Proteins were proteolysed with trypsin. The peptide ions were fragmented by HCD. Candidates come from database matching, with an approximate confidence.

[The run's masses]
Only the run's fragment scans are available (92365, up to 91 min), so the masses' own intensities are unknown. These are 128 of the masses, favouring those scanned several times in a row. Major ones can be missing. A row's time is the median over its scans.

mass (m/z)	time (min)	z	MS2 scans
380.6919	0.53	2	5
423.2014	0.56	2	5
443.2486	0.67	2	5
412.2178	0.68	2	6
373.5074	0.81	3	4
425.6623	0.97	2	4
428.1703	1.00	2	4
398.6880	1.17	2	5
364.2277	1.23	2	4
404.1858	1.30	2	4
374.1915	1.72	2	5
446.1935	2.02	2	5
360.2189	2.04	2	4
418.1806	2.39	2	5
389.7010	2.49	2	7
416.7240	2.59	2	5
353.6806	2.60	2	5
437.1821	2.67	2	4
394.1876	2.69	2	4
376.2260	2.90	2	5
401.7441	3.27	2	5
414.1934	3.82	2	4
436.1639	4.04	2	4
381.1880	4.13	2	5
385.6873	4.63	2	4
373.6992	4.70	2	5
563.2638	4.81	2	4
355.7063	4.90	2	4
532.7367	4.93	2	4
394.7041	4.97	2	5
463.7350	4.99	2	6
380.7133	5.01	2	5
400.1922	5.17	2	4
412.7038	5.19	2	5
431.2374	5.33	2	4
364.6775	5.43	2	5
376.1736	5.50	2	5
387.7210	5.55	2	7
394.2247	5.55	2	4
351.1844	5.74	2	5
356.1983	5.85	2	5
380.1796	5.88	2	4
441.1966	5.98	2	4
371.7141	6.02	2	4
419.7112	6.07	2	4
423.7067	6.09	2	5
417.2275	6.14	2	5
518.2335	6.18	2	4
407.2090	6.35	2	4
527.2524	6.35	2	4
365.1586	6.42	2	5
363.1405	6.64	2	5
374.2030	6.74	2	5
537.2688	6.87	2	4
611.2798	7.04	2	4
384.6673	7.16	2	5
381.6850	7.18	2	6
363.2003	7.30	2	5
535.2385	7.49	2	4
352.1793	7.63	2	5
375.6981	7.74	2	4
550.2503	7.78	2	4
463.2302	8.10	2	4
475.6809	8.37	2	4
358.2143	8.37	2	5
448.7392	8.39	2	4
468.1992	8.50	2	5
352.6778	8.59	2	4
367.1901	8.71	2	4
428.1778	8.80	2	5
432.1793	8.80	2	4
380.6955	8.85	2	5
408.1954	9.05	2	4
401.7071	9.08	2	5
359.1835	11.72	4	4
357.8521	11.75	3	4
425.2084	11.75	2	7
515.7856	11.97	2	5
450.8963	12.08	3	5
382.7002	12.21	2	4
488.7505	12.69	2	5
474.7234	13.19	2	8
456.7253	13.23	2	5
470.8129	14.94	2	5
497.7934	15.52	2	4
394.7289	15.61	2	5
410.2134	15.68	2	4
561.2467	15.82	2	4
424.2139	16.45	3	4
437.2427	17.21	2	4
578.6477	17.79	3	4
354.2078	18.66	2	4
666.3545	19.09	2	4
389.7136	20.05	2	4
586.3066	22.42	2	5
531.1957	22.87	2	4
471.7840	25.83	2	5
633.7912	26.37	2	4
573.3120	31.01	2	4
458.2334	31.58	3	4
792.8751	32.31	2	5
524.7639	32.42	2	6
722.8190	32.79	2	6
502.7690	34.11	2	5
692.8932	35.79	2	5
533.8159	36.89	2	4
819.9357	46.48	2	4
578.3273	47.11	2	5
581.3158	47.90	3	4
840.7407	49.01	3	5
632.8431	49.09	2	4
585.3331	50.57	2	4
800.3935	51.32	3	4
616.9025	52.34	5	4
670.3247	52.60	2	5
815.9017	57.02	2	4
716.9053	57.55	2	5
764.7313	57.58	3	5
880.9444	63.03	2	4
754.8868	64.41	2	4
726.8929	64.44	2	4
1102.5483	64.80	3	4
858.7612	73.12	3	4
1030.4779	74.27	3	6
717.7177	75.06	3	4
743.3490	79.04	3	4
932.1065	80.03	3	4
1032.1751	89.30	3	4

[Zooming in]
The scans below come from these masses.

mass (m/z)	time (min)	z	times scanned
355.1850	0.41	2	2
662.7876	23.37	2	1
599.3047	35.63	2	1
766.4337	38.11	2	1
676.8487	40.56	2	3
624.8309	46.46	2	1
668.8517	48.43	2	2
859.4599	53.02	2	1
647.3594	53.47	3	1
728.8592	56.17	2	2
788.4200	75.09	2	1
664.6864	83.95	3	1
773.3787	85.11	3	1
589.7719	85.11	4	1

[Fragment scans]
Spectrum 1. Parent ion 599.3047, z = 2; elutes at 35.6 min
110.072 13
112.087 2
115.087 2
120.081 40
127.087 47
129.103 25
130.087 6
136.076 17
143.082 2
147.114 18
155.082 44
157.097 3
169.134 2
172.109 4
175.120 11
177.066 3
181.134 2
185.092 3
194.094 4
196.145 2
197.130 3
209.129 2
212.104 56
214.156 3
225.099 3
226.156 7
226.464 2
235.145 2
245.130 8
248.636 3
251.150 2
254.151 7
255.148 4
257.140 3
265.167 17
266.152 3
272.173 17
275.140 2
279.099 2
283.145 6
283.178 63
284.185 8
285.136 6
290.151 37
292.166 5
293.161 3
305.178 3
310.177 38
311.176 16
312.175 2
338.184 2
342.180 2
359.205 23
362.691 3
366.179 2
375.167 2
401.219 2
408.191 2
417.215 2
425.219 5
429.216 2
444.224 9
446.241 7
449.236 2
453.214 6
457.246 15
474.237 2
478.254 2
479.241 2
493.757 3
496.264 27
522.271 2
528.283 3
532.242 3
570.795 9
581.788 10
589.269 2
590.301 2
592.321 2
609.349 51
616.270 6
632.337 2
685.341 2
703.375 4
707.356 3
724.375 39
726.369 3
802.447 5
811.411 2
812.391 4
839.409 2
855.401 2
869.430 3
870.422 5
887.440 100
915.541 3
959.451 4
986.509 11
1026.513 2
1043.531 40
Putative IDs: {"GPGVYDIHSPR": "very strong, 99%"}
Annotated peaks: 175.12 y1 +R | 272.17 y2 +P | 359.21 y3 +S | 496.26 y4 +H | 609.35 y5 +I | 305.18 y5^2 | 724.38 y6 +D | 362.69 y6^2 | 887.44 y7 +Y | 444.22 y7^2 | 986.51 y8 +V | 493.76 y8^2 | 1043.53 y9 +G | 522.27 y9^2 | 570.80 y10^2 +P | 155.08 b2 +GP | 212.10 b3 +G | 311.18 b4 +V | 474.24 b5 +Y | 589.27 b6 +D | 839.41 b8 +IH | 255.15 y2-NH3 | 342.18 y3-NH3 | 478.25 y4-H2O | 479.24 y4-NH3 | 592.32 y5-NH3 | 707.36 y6-NH3 | 869.43 y7-H2O | 870.42 y7-NH3 | 1026.51 y9-NH3 | 194.09 b3-H2O | 293.16 b4-H2O | 127.09 a2 | 283.18 a4 | 446.24 a5 | 811.41 a8 | 590.30 prec-H2O^2 | 129.10 int. GV-CO | 157.10 int. GV | 185.09 int. SP | 225.10 int. HS | 251.15 int. IH | 254.15 int. PGV | 279.10 int. YD | 338.18 int. IHS | 366.18 int. DIH | 417.22 int. PGVY | 453.21 int. DIHS | 532.24 int. PGVYD | 110.07 imm. H | 112.09 imm. R-NH3 | 136.08 imm. Y

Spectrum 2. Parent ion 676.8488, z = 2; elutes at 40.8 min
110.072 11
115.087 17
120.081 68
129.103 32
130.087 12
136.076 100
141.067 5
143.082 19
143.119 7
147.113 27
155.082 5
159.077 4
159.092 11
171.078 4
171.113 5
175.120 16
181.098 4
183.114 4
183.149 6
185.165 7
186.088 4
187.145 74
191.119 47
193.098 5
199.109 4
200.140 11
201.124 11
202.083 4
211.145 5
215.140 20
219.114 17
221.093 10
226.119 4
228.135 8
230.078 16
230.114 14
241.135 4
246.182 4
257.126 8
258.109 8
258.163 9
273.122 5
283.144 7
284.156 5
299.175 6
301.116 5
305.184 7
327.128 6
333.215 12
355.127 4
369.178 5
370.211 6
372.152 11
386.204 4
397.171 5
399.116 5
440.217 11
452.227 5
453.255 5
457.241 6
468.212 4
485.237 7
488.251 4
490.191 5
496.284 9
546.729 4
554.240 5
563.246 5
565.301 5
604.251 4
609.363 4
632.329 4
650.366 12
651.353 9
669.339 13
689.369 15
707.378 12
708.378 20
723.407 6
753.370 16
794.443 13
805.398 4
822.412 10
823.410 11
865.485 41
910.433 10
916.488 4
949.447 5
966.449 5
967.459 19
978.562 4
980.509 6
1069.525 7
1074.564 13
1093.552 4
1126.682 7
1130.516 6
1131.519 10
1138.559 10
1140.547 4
Putative IDs: {"TISANIGMLGTM(ox)K": "strong, 90%"}
Annotated peaks: 147.11 y1 +K | 565.30 y5 | 753.37 y7 +GM | 980.51 y9 +NI | 1138.56 y11 +SA | 215.14 b2 +TI | 129.10 y1-H2O | 130.09 y1-NH3 | 689.37 y7-CH4SO | 1074.56 y11-CH4SO | 284.16 b3-H2O | 187.15 a2
Likely also present: AADNIAANLYSVK (2+, m/z 675.36): 143.08 b2 | 246.18 y2 | 258.11 b3 | 333.22 y3 | 372.15 b4 | 485.24 b5 | 609.36 y5 | 723.41 y6 | 794.44 y7 | 865.49 y8 | 978.56 y9

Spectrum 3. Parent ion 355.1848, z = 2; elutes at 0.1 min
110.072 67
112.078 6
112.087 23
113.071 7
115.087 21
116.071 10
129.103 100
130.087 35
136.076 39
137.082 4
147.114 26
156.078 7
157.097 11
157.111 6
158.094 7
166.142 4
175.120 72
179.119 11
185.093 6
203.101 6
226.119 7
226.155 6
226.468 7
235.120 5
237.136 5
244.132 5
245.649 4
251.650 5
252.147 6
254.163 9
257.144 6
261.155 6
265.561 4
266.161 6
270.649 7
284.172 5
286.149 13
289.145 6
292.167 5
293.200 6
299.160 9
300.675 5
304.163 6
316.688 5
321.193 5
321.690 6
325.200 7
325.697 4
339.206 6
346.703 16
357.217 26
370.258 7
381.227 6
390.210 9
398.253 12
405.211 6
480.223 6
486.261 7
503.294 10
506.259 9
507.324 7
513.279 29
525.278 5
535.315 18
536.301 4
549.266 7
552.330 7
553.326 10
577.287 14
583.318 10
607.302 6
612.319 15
Putative IDs: {"PSSGPHK": "moderate, 65%", "another sequence or form": "very weak, 35%"}
Annotated peaks: 147.11 y1 +K | 284.17 y2 +H | 381.23 y3 +P | 525.28 y5 +SG | 612.32 y6 +S | 185.09 b2 +PS | 129.10 y1-H2O | 130.09 y1-NH3 | 266.16 y2-H2O | 157.10 a2 | 244.13 a3 | 110.07 imm. H

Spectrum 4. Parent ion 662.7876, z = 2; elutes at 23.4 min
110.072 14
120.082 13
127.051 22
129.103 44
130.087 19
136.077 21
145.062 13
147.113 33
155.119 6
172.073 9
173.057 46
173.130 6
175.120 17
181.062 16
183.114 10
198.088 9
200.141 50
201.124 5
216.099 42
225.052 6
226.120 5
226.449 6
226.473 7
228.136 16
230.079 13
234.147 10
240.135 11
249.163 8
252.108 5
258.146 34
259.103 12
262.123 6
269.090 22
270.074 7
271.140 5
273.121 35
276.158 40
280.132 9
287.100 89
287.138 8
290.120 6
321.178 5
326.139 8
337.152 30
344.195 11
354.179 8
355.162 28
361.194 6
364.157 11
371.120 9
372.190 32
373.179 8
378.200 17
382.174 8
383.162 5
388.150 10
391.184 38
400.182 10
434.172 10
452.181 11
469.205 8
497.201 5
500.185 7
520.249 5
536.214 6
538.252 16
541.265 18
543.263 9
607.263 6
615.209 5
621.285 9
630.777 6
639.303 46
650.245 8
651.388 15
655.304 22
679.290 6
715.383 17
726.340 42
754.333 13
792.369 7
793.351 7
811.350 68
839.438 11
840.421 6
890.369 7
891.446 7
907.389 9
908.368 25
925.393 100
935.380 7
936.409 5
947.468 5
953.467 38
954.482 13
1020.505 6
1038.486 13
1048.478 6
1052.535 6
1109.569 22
Putative IDs: {"GDNINGDTFDEK": "very strong, 99%"}
Annotated peaks: 147.11 y1 +K | 276.16 y2 +E | 391.18 y3 +D | 538.25 y4 +F | 639.30 y5 +T | 754.33 y6 +D | 811.35 y7 +G | 925.39 y8 +N | 1038.49 y9 +I | 173.06 b2 +GD | 287.10 b3 +N | 400.18 b4 +I | 129.10 y1-H2O | 130.09 y1-NH3 | 258.15 y2-H2O | 373.18 y3-H2O | 520.25 y4-H2O | 621.29 y5-H2O | 907.39 y8-H2O | 908.37 y8-NH3 | 269.09 b3-H2O | 270.07 b3-NH3 | 382.17 b4-H2O | 383.16 b4-NH3 | 497.20 b5-NH3 | 145.06 a2 | 259.10 a3 | 172.07 int. NG | 200.14 int. NI-CO | 228.14 int. NI | 230.08 int. DN | 388.15 int. NGDT | 120.08 imm. F
Likely also present: SQGVNIANYGSSK (2+, m/z 662.83): 216.10 b2 | 234.15 y2 | 273.12 b3 | 321.18 y3 | 372.19 b4 | 378.20 y4 | 541.27 y5 | 655.30 y6 | 726.34 y7 | 947.47 b9 | 953.47 y9 | 1052.54 y10 | 1109.57 y11

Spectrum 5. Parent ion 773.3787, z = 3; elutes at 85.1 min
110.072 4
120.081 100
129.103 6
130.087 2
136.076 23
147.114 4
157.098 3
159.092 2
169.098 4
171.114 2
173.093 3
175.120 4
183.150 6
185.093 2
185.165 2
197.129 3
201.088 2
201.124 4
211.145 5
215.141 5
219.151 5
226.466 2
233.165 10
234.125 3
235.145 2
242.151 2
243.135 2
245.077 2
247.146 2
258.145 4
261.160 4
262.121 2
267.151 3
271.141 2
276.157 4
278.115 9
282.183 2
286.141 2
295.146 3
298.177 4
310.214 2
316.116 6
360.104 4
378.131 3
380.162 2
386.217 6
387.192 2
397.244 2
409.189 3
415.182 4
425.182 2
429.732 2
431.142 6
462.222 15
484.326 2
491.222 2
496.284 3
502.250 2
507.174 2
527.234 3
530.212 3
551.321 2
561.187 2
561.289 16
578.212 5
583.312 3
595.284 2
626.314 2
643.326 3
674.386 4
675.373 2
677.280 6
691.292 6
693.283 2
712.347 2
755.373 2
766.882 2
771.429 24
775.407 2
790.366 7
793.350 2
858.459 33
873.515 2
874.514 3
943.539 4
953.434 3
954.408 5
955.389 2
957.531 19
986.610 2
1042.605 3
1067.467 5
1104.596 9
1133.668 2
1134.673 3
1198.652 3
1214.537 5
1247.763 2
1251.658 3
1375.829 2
Putative IDs: {"IFDDEAVYNFFVSPIVGEEK": "very strong, 99%"}
Annotated peaks: 147.11 y1 +K | 276.16 y2 +E | 462.22 y4 +GE | 561.29 y5 +V | 771.43 y7 +PI | 386.22 y7^2 | 858.46 y8 +S | 429.73 y8^2 | 957.53 y9 +V | 1104.60 y10 +F | 1251.66 y11 +F | 261.16 b2 +IF | 491.22 b4 +DD | 691.29 b6 +EA | 790.37 b7 +V | 953.43 b8 +Y | 1067.47 b9 +N | 1214.54 b10 +F | 129.10 y1-H2O | 130.09 y1-NH3 | 258.15 y2-H2O | 387.19 y3-H2O | 233.17 a2 | 157.10 int. VG | 171.11 int. AV | 173.09 int. EA-CO | 183.15 int. PI-CO | 185.09 int. SP | 201.09 int. EA | 211.15 int. PI | 219.15 int. FV-CO | 234.13 int. NF-CO | 245.08 int. DE | 247.15 int. FV | 262.12 int. NF | 267.15 int. FF-CO | 278.12 int. YN | 286.14 int. VGE | 295.15 int. FF | 298.18 int. SPI | 310.21 int. PIV | 316.12 int. DEA | 360.10 int. DDE | 378.13 int. FDD | 397.24 int. VSPI | 409.19 int. NFF | 415.18 int. DEAV | 425.18 int. YNF | 431.14 int. DDEA | 507.17 int. FDDE | 120.08 imm. F | 136.08 imm. Y

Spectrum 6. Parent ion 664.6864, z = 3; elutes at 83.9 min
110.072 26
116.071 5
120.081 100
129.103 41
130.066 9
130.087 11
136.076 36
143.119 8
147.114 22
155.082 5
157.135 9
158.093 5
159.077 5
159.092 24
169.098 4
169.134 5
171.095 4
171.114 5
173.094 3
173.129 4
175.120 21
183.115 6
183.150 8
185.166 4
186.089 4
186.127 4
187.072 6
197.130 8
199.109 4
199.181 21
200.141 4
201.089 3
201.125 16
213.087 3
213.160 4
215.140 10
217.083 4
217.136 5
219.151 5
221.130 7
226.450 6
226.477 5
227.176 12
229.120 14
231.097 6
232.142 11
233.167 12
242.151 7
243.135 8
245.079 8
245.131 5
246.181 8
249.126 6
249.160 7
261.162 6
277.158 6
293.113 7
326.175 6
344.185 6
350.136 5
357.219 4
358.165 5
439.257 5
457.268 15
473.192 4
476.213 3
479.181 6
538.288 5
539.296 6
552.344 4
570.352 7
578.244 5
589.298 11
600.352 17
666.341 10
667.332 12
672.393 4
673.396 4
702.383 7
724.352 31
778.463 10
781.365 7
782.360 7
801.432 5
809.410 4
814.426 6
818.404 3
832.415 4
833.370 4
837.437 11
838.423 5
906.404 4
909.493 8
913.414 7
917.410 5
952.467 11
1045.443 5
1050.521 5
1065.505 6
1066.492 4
Putative IDs: {"ILTELLDELDIGEYEVK": "very strong, 99%"}
Annotated peaks: 147.11 y1 +K | 246.18 y2 +V | 538.29 y4 +YE | 667.33 y5 +E | 724.35 y6 +G | 837.44 y7 +I | 952.47 y8 +D | 589.30 y15^3 | 227.18 b2 +IL | 457.27 b4 +TE | 570.35 b5 +L | 129.10 y1-H2O | 130.09 y1-NH3 | 357.22 y3-H2O | 439.26 b4-H2O | 552.34 b5-H2O | 909.49 b8-H2O | 199.18 a2 | 326.18 int. LTE-H2O | 344.19 int. LTE | 350.14 int. GEY | 358.17 int. LDE | 473.19 int. DELD | 479.18 int. GEYE | 136.08 imm. Y

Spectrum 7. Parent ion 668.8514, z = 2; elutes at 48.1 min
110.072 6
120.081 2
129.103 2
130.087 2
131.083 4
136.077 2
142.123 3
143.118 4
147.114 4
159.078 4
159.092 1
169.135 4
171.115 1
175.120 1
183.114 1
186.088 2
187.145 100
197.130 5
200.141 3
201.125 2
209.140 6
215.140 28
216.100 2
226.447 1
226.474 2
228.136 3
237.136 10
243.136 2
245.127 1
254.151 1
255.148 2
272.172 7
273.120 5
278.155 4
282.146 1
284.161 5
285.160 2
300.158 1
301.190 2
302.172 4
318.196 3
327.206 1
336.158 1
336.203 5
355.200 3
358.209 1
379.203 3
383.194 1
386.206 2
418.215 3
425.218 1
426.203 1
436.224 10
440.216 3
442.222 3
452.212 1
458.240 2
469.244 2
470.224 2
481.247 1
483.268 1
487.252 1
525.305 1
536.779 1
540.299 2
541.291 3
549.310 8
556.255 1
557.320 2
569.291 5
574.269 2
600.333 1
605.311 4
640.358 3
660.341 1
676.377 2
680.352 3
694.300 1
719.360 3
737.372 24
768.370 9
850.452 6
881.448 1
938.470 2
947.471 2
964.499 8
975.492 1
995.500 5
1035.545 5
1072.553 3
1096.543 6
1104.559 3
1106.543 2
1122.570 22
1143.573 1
Compared with scan 2, the neutral mass is about 15.99 Da lighter. Shared peaks include scan 2's b2 and y1. Shifted by that mass: that scan's y5 to 549.31, y7 to 737.37, y9 to 964.50, y11 to 1122.57.
Putative IDs: {"TISANIGMLGTMK": "very strong, 99%"}
Annotated peaks: 147.11 y1 +K | 278.16 y2 +M | 379.20 y3 +T | 436.22 y4 +G | 549.31 y5 +L | 680.35 y6 +M | 737.37 y7 +G | 850.45 y8 +I | 964.50 y9 +N | 1035.55 y10 +A | 1122.57 y11 +S | 215.14 b2 +TI | 302.17 b3 +S | 487.25 b5 +AN | 600.33 b6 +I | 129.10 y1-H2O | 130.09 y1-NH3 | 418.22 y4-H2O | 719.36 y7-H2O | 947.47 y9-NH3 | 1104.56 y11-H2O | 197.13 b2-H2O | 284.16 b3-H2O | 355.20 b4-H2O | 469.24 b5-H2O | 470.22 b5-NH3 | 187.15 a2 | 660.34 prec-NH3^2 | 131.08 int. SA-CO | 143.12 int. IG-CO | 159.08 int. SA | 171.12 int. IG | 183.11 int. IS-H2O | 186.09 int. AN | 200.14 int. NI-CO | 201.13 int. IS | 228.14 int. NI | 273.12 int. SAN | 386.21 int. ISAN
Likely also present: ELTGGIYFGEPR (2+, m/z 669.84): 175.12 y1 | 243.14 b2 | 272.17 y2 | 458.24 y4 | 605.31 y5 | 768.37 y6 | 881.45 b8 | 938.47 b9 | 995.50 y9 | 1096.54 y10

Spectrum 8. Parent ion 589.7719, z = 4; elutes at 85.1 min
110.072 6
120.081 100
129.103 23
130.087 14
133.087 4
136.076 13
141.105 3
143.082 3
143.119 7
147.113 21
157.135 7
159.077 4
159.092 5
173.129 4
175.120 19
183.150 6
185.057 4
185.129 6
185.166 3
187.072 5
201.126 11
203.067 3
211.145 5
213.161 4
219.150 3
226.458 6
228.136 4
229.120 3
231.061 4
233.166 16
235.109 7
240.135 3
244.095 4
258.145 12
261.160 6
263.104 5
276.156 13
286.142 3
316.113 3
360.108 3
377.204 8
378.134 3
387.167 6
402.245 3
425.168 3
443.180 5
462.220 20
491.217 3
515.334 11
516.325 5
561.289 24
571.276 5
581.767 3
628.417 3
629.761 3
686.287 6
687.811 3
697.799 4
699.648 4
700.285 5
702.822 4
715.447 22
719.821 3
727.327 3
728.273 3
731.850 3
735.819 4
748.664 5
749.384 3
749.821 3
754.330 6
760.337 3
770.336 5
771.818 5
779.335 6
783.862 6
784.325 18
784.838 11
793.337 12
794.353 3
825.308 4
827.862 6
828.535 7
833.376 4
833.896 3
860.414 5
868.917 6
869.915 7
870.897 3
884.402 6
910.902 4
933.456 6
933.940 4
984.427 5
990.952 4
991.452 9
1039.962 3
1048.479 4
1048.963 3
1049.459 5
Putative IDs: none found

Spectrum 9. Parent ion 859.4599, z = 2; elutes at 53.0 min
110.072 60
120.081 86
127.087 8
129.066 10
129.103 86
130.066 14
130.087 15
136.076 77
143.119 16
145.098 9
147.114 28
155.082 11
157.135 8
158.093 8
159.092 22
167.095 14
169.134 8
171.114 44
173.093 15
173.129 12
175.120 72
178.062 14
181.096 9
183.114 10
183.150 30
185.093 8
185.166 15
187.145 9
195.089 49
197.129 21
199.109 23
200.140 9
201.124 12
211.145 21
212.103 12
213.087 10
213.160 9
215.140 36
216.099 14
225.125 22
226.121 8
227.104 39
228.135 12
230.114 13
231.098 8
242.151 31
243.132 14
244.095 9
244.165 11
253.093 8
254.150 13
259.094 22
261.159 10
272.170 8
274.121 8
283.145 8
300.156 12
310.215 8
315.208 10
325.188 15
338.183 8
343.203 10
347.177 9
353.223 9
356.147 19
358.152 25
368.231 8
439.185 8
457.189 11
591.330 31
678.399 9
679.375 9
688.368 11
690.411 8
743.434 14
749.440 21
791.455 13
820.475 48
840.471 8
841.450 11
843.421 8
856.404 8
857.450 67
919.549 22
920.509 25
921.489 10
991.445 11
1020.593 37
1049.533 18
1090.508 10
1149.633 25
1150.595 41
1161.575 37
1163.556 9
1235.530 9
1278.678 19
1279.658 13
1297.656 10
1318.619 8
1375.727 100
Putative IDs: {"LGATPEETVAAQVLYR": "very strong, 99%"}
Annotated peaks: 175.12 y1 +R | 338.18 y2 +Y | 678.40 y5 +QVL | 749.44 y6 +A | 820.48 y7 +A | 919.55 y8 +V | 1020.59 y9 +T | 1149.63 y10 +E | 1278.68 y11 +E | 1375.73 y12 +P | 688.37 y12^2 | 171.11 b2 +LG | 242.15 b3 +A | 343.20 b4 +T | 158.09 y1-NH3 | 325.19 b4-H2O | 1150.60 b12-H2O | 143.12 a2 | 212.10 int. GAT-H2O | 230.11 int. GAT | 356.15 int. PEE | 136.08 imm. Y

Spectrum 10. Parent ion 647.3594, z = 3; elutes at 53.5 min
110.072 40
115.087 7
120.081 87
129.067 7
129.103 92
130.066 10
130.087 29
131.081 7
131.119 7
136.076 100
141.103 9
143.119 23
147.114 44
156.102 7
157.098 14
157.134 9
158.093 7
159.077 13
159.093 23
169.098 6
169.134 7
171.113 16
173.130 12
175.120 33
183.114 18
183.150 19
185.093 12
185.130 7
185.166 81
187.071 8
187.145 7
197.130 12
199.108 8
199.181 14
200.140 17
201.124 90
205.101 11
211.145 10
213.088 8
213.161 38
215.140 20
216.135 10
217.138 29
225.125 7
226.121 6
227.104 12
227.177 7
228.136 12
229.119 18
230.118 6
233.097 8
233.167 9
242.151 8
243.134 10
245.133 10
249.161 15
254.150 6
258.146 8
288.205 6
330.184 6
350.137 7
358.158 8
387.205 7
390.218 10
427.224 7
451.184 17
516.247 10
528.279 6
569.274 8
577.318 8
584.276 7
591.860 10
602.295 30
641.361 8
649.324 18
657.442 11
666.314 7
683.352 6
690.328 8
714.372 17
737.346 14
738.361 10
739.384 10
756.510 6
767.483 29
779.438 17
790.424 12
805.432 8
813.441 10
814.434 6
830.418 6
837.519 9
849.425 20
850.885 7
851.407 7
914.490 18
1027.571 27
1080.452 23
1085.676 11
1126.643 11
Putative IDs: {"VLSAAGSDLVLTVHASPFR": "strong, 90%"}
Annotated peaks: 175.12 y1 +R | 577.32 y5 | 714.37 y6 +H | 813.44 y7 +V | 914.49 y8 +T | 1027.57 y9 +L | 1126.64 y10 +V | 213.16 b2 +VL | 814.43 b9 | 158.09 y1-NH3 | 185.17 a2 | 641.36 prec-H2O^3 | 110.07 imm. H | 120.08 imm. F

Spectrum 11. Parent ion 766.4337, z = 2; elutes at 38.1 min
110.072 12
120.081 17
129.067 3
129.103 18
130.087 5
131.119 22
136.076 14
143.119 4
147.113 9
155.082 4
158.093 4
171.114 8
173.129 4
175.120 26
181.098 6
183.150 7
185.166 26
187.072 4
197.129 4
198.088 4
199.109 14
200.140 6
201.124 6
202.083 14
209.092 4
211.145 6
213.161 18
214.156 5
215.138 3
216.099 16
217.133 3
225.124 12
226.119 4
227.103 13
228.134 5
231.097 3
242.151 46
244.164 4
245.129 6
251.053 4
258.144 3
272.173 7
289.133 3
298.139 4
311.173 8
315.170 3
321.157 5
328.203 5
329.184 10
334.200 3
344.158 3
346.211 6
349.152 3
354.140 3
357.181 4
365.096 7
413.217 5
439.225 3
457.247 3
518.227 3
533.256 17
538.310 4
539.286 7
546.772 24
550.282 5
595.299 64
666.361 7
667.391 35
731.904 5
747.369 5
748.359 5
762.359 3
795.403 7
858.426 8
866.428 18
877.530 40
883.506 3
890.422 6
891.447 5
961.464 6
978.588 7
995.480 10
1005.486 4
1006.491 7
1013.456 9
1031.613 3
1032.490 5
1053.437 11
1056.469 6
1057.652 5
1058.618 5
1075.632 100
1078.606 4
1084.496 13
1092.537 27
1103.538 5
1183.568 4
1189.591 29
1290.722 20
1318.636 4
Putative IDs: {"LQSQPTPLPGQLPR": "very strong, 99%"}
Annotated peaks: 175.12 y1 +R | 272.17 y2 +P | 667.39 y6 | 877.53 y8 +PL | 978.59 y9 +T | 1075.63 y10 +P | 1290.72 y12 +SQ | 242.15 b2 +LQ | 329.18 b3 +S | 457.25 b4 +Q | 158.09 y1-NH3 | 225.12 b2-NH3 | 311.17 b3-H2O | 214.16 a2 | 344.16 int. QSQ
Likely also present: VLEPPEAEQYTVR (2+, m/z 765.89): 213.16 b2 | 666.36 y5 | 795.40 y6 | 995.48 y8 | 1092.54 y9 | 1189.59 y10 | 1318.64 y11

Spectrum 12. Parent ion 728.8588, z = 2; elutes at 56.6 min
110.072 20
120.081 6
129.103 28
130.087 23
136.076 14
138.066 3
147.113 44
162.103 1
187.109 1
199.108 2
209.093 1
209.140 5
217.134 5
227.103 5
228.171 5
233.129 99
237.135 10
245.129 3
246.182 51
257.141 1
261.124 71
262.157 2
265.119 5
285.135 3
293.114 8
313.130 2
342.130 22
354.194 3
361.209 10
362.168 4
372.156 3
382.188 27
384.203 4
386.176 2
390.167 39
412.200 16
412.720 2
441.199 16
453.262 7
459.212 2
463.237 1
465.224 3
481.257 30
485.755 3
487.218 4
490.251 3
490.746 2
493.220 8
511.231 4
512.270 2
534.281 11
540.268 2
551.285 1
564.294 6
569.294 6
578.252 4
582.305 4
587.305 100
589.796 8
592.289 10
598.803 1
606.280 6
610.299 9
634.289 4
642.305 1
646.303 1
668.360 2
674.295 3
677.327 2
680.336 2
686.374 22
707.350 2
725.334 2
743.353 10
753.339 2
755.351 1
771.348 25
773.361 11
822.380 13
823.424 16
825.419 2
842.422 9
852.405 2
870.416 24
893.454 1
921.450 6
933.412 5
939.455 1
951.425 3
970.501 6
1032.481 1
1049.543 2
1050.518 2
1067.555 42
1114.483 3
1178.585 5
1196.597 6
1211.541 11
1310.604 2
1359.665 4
Putative IDs: {"PYEPFHVPEDVK": "very strong, 99%"}
Annotated peaks: 147.11 y1 +K | 246.18 y2 +V | 361.21 y3 +D | 490.25 y4 +E | 587.31 y5 +P | 686.37 y6 +V | 970.50 y8 +FH | 485.76 y8^2 | 1067.56 y9 +P | 534.28 y9^2 | 1196.60 y10 +E | 598.80 y10^2 | 1359.67 y11 +Y | 680.34 y11^2 | 261.12 b2 +PY | 390.17 b3 +E | 487.22 b4 +P | 634.29 b5 +F | 771.35 b6 +H | 386.18 b6^2 | 870.42 b7 +V | 1211.54 b10 +PED | 1310.60 b11 +V | 129.10 y1-H2O | 130.09 y1-NH3 | 228.17 y2-H2O | 569.29 y5-H2O | 668.36 y6-H2O | 1049.54 y9-H2O | 1178.59 y10-H2O | 589.80 y10-H2O^2 | 372.16 b3-H2O | 753.34 b6-H2O | 852.41 b7-H2O | 233.13 a2 | 362.17 a3 | 743.35 a6 | 842.42 a7 | 199.11 int. EP-CO | 209.09 int. EP-H2O | 209.14 int. HV-CO | 217.13 int. PF-CO | 227.10 int. EP | 237.14 int. HV | 245.13 int. PF | 257.14 int. FH-CO | 265.12 int. YE-CO | 285.14 int. FH | 293.11 int. YE | 342.13 int. PED | 382.19 int. PFH | 384.20 int. FHV | 441.20 int. VPED | 481.26 int. PFHV | 511.23 int. EPFH | 707.35 int. PFHVPE | 110.07 imm. H | 120.08 imm. F | 136.08 imm. Y

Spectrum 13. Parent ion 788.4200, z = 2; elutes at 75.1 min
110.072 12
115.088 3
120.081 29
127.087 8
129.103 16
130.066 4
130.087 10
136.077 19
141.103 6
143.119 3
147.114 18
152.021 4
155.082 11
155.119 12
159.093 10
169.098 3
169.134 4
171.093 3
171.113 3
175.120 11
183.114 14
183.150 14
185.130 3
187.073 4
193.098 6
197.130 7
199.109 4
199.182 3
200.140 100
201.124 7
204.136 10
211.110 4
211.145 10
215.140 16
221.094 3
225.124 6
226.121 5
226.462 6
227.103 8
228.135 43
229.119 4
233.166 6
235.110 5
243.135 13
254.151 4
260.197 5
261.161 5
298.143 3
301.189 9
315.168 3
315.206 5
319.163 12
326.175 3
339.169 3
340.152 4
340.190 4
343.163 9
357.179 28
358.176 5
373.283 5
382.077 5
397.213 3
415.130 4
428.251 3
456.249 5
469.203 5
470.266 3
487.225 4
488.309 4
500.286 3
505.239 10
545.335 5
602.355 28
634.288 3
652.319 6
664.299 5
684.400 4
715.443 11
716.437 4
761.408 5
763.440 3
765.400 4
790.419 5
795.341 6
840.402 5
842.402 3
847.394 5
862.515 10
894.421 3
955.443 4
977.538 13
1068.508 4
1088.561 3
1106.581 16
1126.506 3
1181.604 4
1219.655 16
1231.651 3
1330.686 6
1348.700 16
Putative IDs: {"NIELEDFIGGDLIK": "very strong, 99%"}
Annotated peaks: 147.11 y1 +K | 260.20 y2 +I | 373.28 y3 +L | 488.31 y4 +D | 545.34 y5 +G | 602.36 y6 +G | 715.44 y7 +I | 862.52 y8 +F | 977.54 y9 +D | 1106.58 y10 +E | 1219.66 y11 +L | 1348.70 y12 +E | 228.14 b2 +NI | 357.18 b3 +E | 470.27 b4 +L | 129.10 y1-H2O | 130.09 y1-NH3 | 1088.56 y10-H2O | 1330.69 y12-H2O | 211.11 b2-NH3 | 339.17 b3-H2O | 340.15 b3-NH3 | 200.14 a2 | 143.12 int. IG-CO | 171.11 int. IG | 201.12 int. DL-CO | 215.14 int. IE-CO | 225.12 int. IE-H2O | 229.12 int. DL | 233.17 int. FI-CO | 243.14 int. IE | 261.16 int. FI | 343.16 int. IGGD | 120.08 imm. F

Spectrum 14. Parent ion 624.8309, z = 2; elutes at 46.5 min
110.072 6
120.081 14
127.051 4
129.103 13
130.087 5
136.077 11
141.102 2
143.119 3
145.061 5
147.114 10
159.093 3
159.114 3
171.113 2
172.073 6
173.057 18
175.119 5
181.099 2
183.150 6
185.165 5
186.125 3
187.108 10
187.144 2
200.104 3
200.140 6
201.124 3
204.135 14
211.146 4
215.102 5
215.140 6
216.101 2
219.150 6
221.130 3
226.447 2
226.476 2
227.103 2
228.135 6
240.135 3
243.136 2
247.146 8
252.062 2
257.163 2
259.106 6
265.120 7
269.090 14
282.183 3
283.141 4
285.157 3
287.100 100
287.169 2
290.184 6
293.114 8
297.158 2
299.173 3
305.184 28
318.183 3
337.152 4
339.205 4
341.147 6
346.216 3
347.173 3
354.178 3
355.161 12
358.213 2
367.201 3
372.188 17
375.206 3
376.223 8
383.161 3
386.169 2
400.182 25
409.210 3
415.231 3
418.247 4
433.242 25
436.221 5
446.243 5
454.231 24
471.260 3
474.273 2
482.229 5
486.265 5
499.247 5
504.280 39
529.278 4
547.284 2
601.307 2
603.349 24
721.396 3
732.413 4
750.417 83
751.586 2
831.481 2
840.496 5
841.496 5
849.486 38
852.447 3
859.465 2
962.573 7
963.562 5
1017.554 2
Putative IDs: {"DGNLVFVAGATGK": "very strong, 99%"}
Annotated peaks: 147.11 y1 +K | 204.14 y2 +G | 305.18 y3 +T | 376.22 y4 +A | 433.24 y5 +G | 504.28 y6 +A | 603.35 y7 +V | 750.42 y8 +F | 849.49 y9 +V | 962.57 y10 +L | 173.06 b2 +DG | 287.10 b3 +N | 400.18 b4 +L | 129.10 y1-H2O | 130.09 y1-NH3 | 186.13 y2-H2O | 187.11 y2-NH3 | 358.21 y4-H2O | 415.23 y5-H2O | 486.27 y6-H2O | 732.41 y8-H2O | 367.20 y8-NH3^2 | 831.48 y9-H2O | 269.09 b3-H2O | 383.16 b4-NH3 | 482.23 b5-NH3 | 145.06 a2 | 259.11 a3 | 372.19 a4 | 143.12 int. VA-CO | 171.11 int. VA | 172.07 int. GN | 200.10 int. AGA | 200.14 int. NL-CO | 219.15 int. VF-CO | 228.14 int. NL | 247.15 int. VF | 285.16 int. GNL | 299.17 int. VAGA | 318.18 int. FVA | 346.22 int. VFV | 375.21 int. FVAG | 474.27 int. NLVF | 120.08 imm. F

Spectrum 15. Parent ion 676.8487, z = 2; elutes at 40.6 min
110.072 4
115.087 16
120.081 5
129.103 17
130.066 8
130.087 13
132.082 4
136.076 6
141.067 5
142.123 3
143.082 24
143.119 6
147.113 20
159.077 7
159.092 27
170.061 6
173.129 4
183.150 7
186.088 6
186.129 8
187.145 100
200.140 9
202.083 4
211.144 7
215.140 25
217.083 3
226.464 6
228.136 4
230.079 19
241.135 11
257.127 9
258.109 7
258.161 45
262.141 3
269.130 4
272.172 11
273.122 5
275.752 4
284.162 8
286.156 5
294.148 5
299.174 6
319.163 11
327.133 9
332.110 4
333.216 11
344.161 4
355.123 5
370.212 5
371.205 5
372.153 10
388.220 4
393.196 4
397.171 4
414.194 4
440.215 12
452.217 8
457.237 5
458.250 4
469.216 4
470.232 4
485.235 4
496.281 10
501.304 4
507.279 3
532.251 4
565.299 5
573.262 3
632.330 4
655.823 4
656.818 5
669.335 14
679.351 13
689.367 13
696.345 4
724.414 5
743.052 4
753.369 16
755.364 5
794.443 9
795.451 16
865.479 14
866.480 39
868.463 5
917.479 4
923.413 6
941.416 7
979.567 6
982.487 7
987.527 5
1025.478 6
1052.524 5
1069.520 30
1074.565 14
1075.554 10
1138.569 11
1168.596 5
Same precursor as scan 2 and at about the same time. Shared peaks include scan 2's b2, y1, y5, y7 and y11.
Putative IDs: {"TISANIGMLGTM(ox)K": "very strong, 99%"}
Annotated peaks: 147.11 y1 +K | 294.15 y2 +M(ox) | 452.22 y4 +GT | 565.30 y5 +L | 696.35 y6 +M | 753.37 y7 +G | 1138.57 y11 | 215.14 b2 +TI | 129.10 y1-H2O | 130.09 y1-NH3 | 388.22 y4-CH4SO | 501.30 y5-CH4SO | 689.37 y7-CH4SO | 987.53 y10-CH4SO | 1074.57 y11-CH4SO | 284.16 b3-H2O | 470.23 b5-NH3 | 187.15 a2 | 273.12 int. SAN | 299.17 int. ANI
Likely also present: AADNIAANLYSVK (2+, m/z 675.36): 143.08 b2 | 258.11 b3 | 333.22 y3 | 372.15 b4 | 485.24 b5 | 496.28 y4 | 794.44 y7 | 865.48 y8

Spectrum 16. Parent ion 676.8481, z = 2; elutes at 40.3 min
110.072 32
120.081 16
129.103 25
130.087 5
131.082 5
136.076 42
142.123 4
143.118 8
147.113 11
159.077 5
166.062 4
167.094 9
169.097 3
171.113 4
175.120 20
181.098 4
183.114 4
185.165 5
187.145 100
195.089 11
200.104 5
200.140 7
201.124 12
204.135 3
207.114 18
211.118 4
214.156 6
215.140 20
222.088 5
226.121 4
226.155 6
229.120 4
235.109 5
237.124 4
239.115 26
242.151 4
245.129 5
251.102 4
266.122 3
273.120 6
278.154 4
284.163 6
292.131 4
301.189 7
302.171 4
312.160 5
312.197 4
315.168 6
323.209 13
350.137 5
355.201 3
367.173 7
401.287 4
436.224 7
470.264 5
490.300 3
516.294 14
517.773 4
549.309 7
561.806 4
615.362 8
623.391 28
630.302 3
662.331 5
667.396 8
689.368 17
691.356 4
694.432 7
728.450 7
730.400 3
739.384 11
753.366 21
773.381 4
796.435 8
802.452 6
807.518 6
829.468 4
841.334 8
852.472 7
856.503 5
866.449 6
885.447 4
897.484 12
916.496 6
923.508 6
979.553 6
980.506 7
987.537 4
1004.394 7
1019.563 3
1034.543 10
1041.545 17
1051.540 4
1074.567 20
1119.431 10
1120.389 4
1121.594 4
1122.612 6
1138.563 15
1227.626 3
Same precursor as scan 15 and at about the same time. A modification may sit on another residue here, which would move the fragments between the two sites. Recurring here: scan 15's b2, y1, y7 and y11.
Putative IDs: {"TISANIGM(ox)LGTMK": "very strong, 99%"}
Annotated peaks: 147.11 y1 +K | 278.15 y2 +M | 436.22 y4 +GT | 549.31 y5 +L | 753.37 y7 +GM(ox) | 866.45 y8 +I | 1051.54 y10 +AN | 1138.56 y11 +S | 215.14 b2 +TI | 302.17 b3 +S | 129.10 y1-H2O | 130.09 y1-NH3 | 689.37 y7-CH4SO | 802.45 y8-CH4SO | 916.50 y9-CH4SO | 987.54 y10-CH4SO | 1074.57 y11-CH4SO | 284.16 b3-H2O | 355.20 b4-H2O | 187.15 a2 | 273.12 int. SAN
Likely also present: KPAVDPMIAQAVLAPPKPGK (3+, m/z 676.73): 204.14 y2 | 226.16 b2 | 301.19 y3 | 623.39 y6 | 739.38 b7 | 852.47 b8 | 923.51 b9

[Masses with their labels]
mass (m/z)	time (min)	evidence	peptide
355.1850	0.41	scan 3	PSSGPHK (uncertain)
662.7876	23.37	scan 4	GDNINGDTFDEK
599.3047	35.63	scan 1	GPGVYDIHSPR
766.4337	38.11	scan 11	LQSQPTPLPGQLPR
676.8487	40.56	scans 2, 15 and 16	TISANIGM(ox)LGTMK
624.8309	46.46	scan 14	DGNLVFVAGATGK
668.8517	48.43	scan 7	TISANIGMLGTMK
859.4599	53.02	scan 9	LGATPEETVAAQVLYR
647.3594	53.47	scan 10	VLSAAGSDLVLTVHASPFR
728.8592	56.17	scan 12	PYEPFHVPEDVK
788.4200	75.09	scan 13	NIELEDFIGGDLIK
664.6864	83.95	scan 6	ILTELLDELDIGEYEVK
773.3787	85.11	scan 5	IFDDEAVYNFFVSPIVGEEK
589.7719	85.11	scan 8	unassigned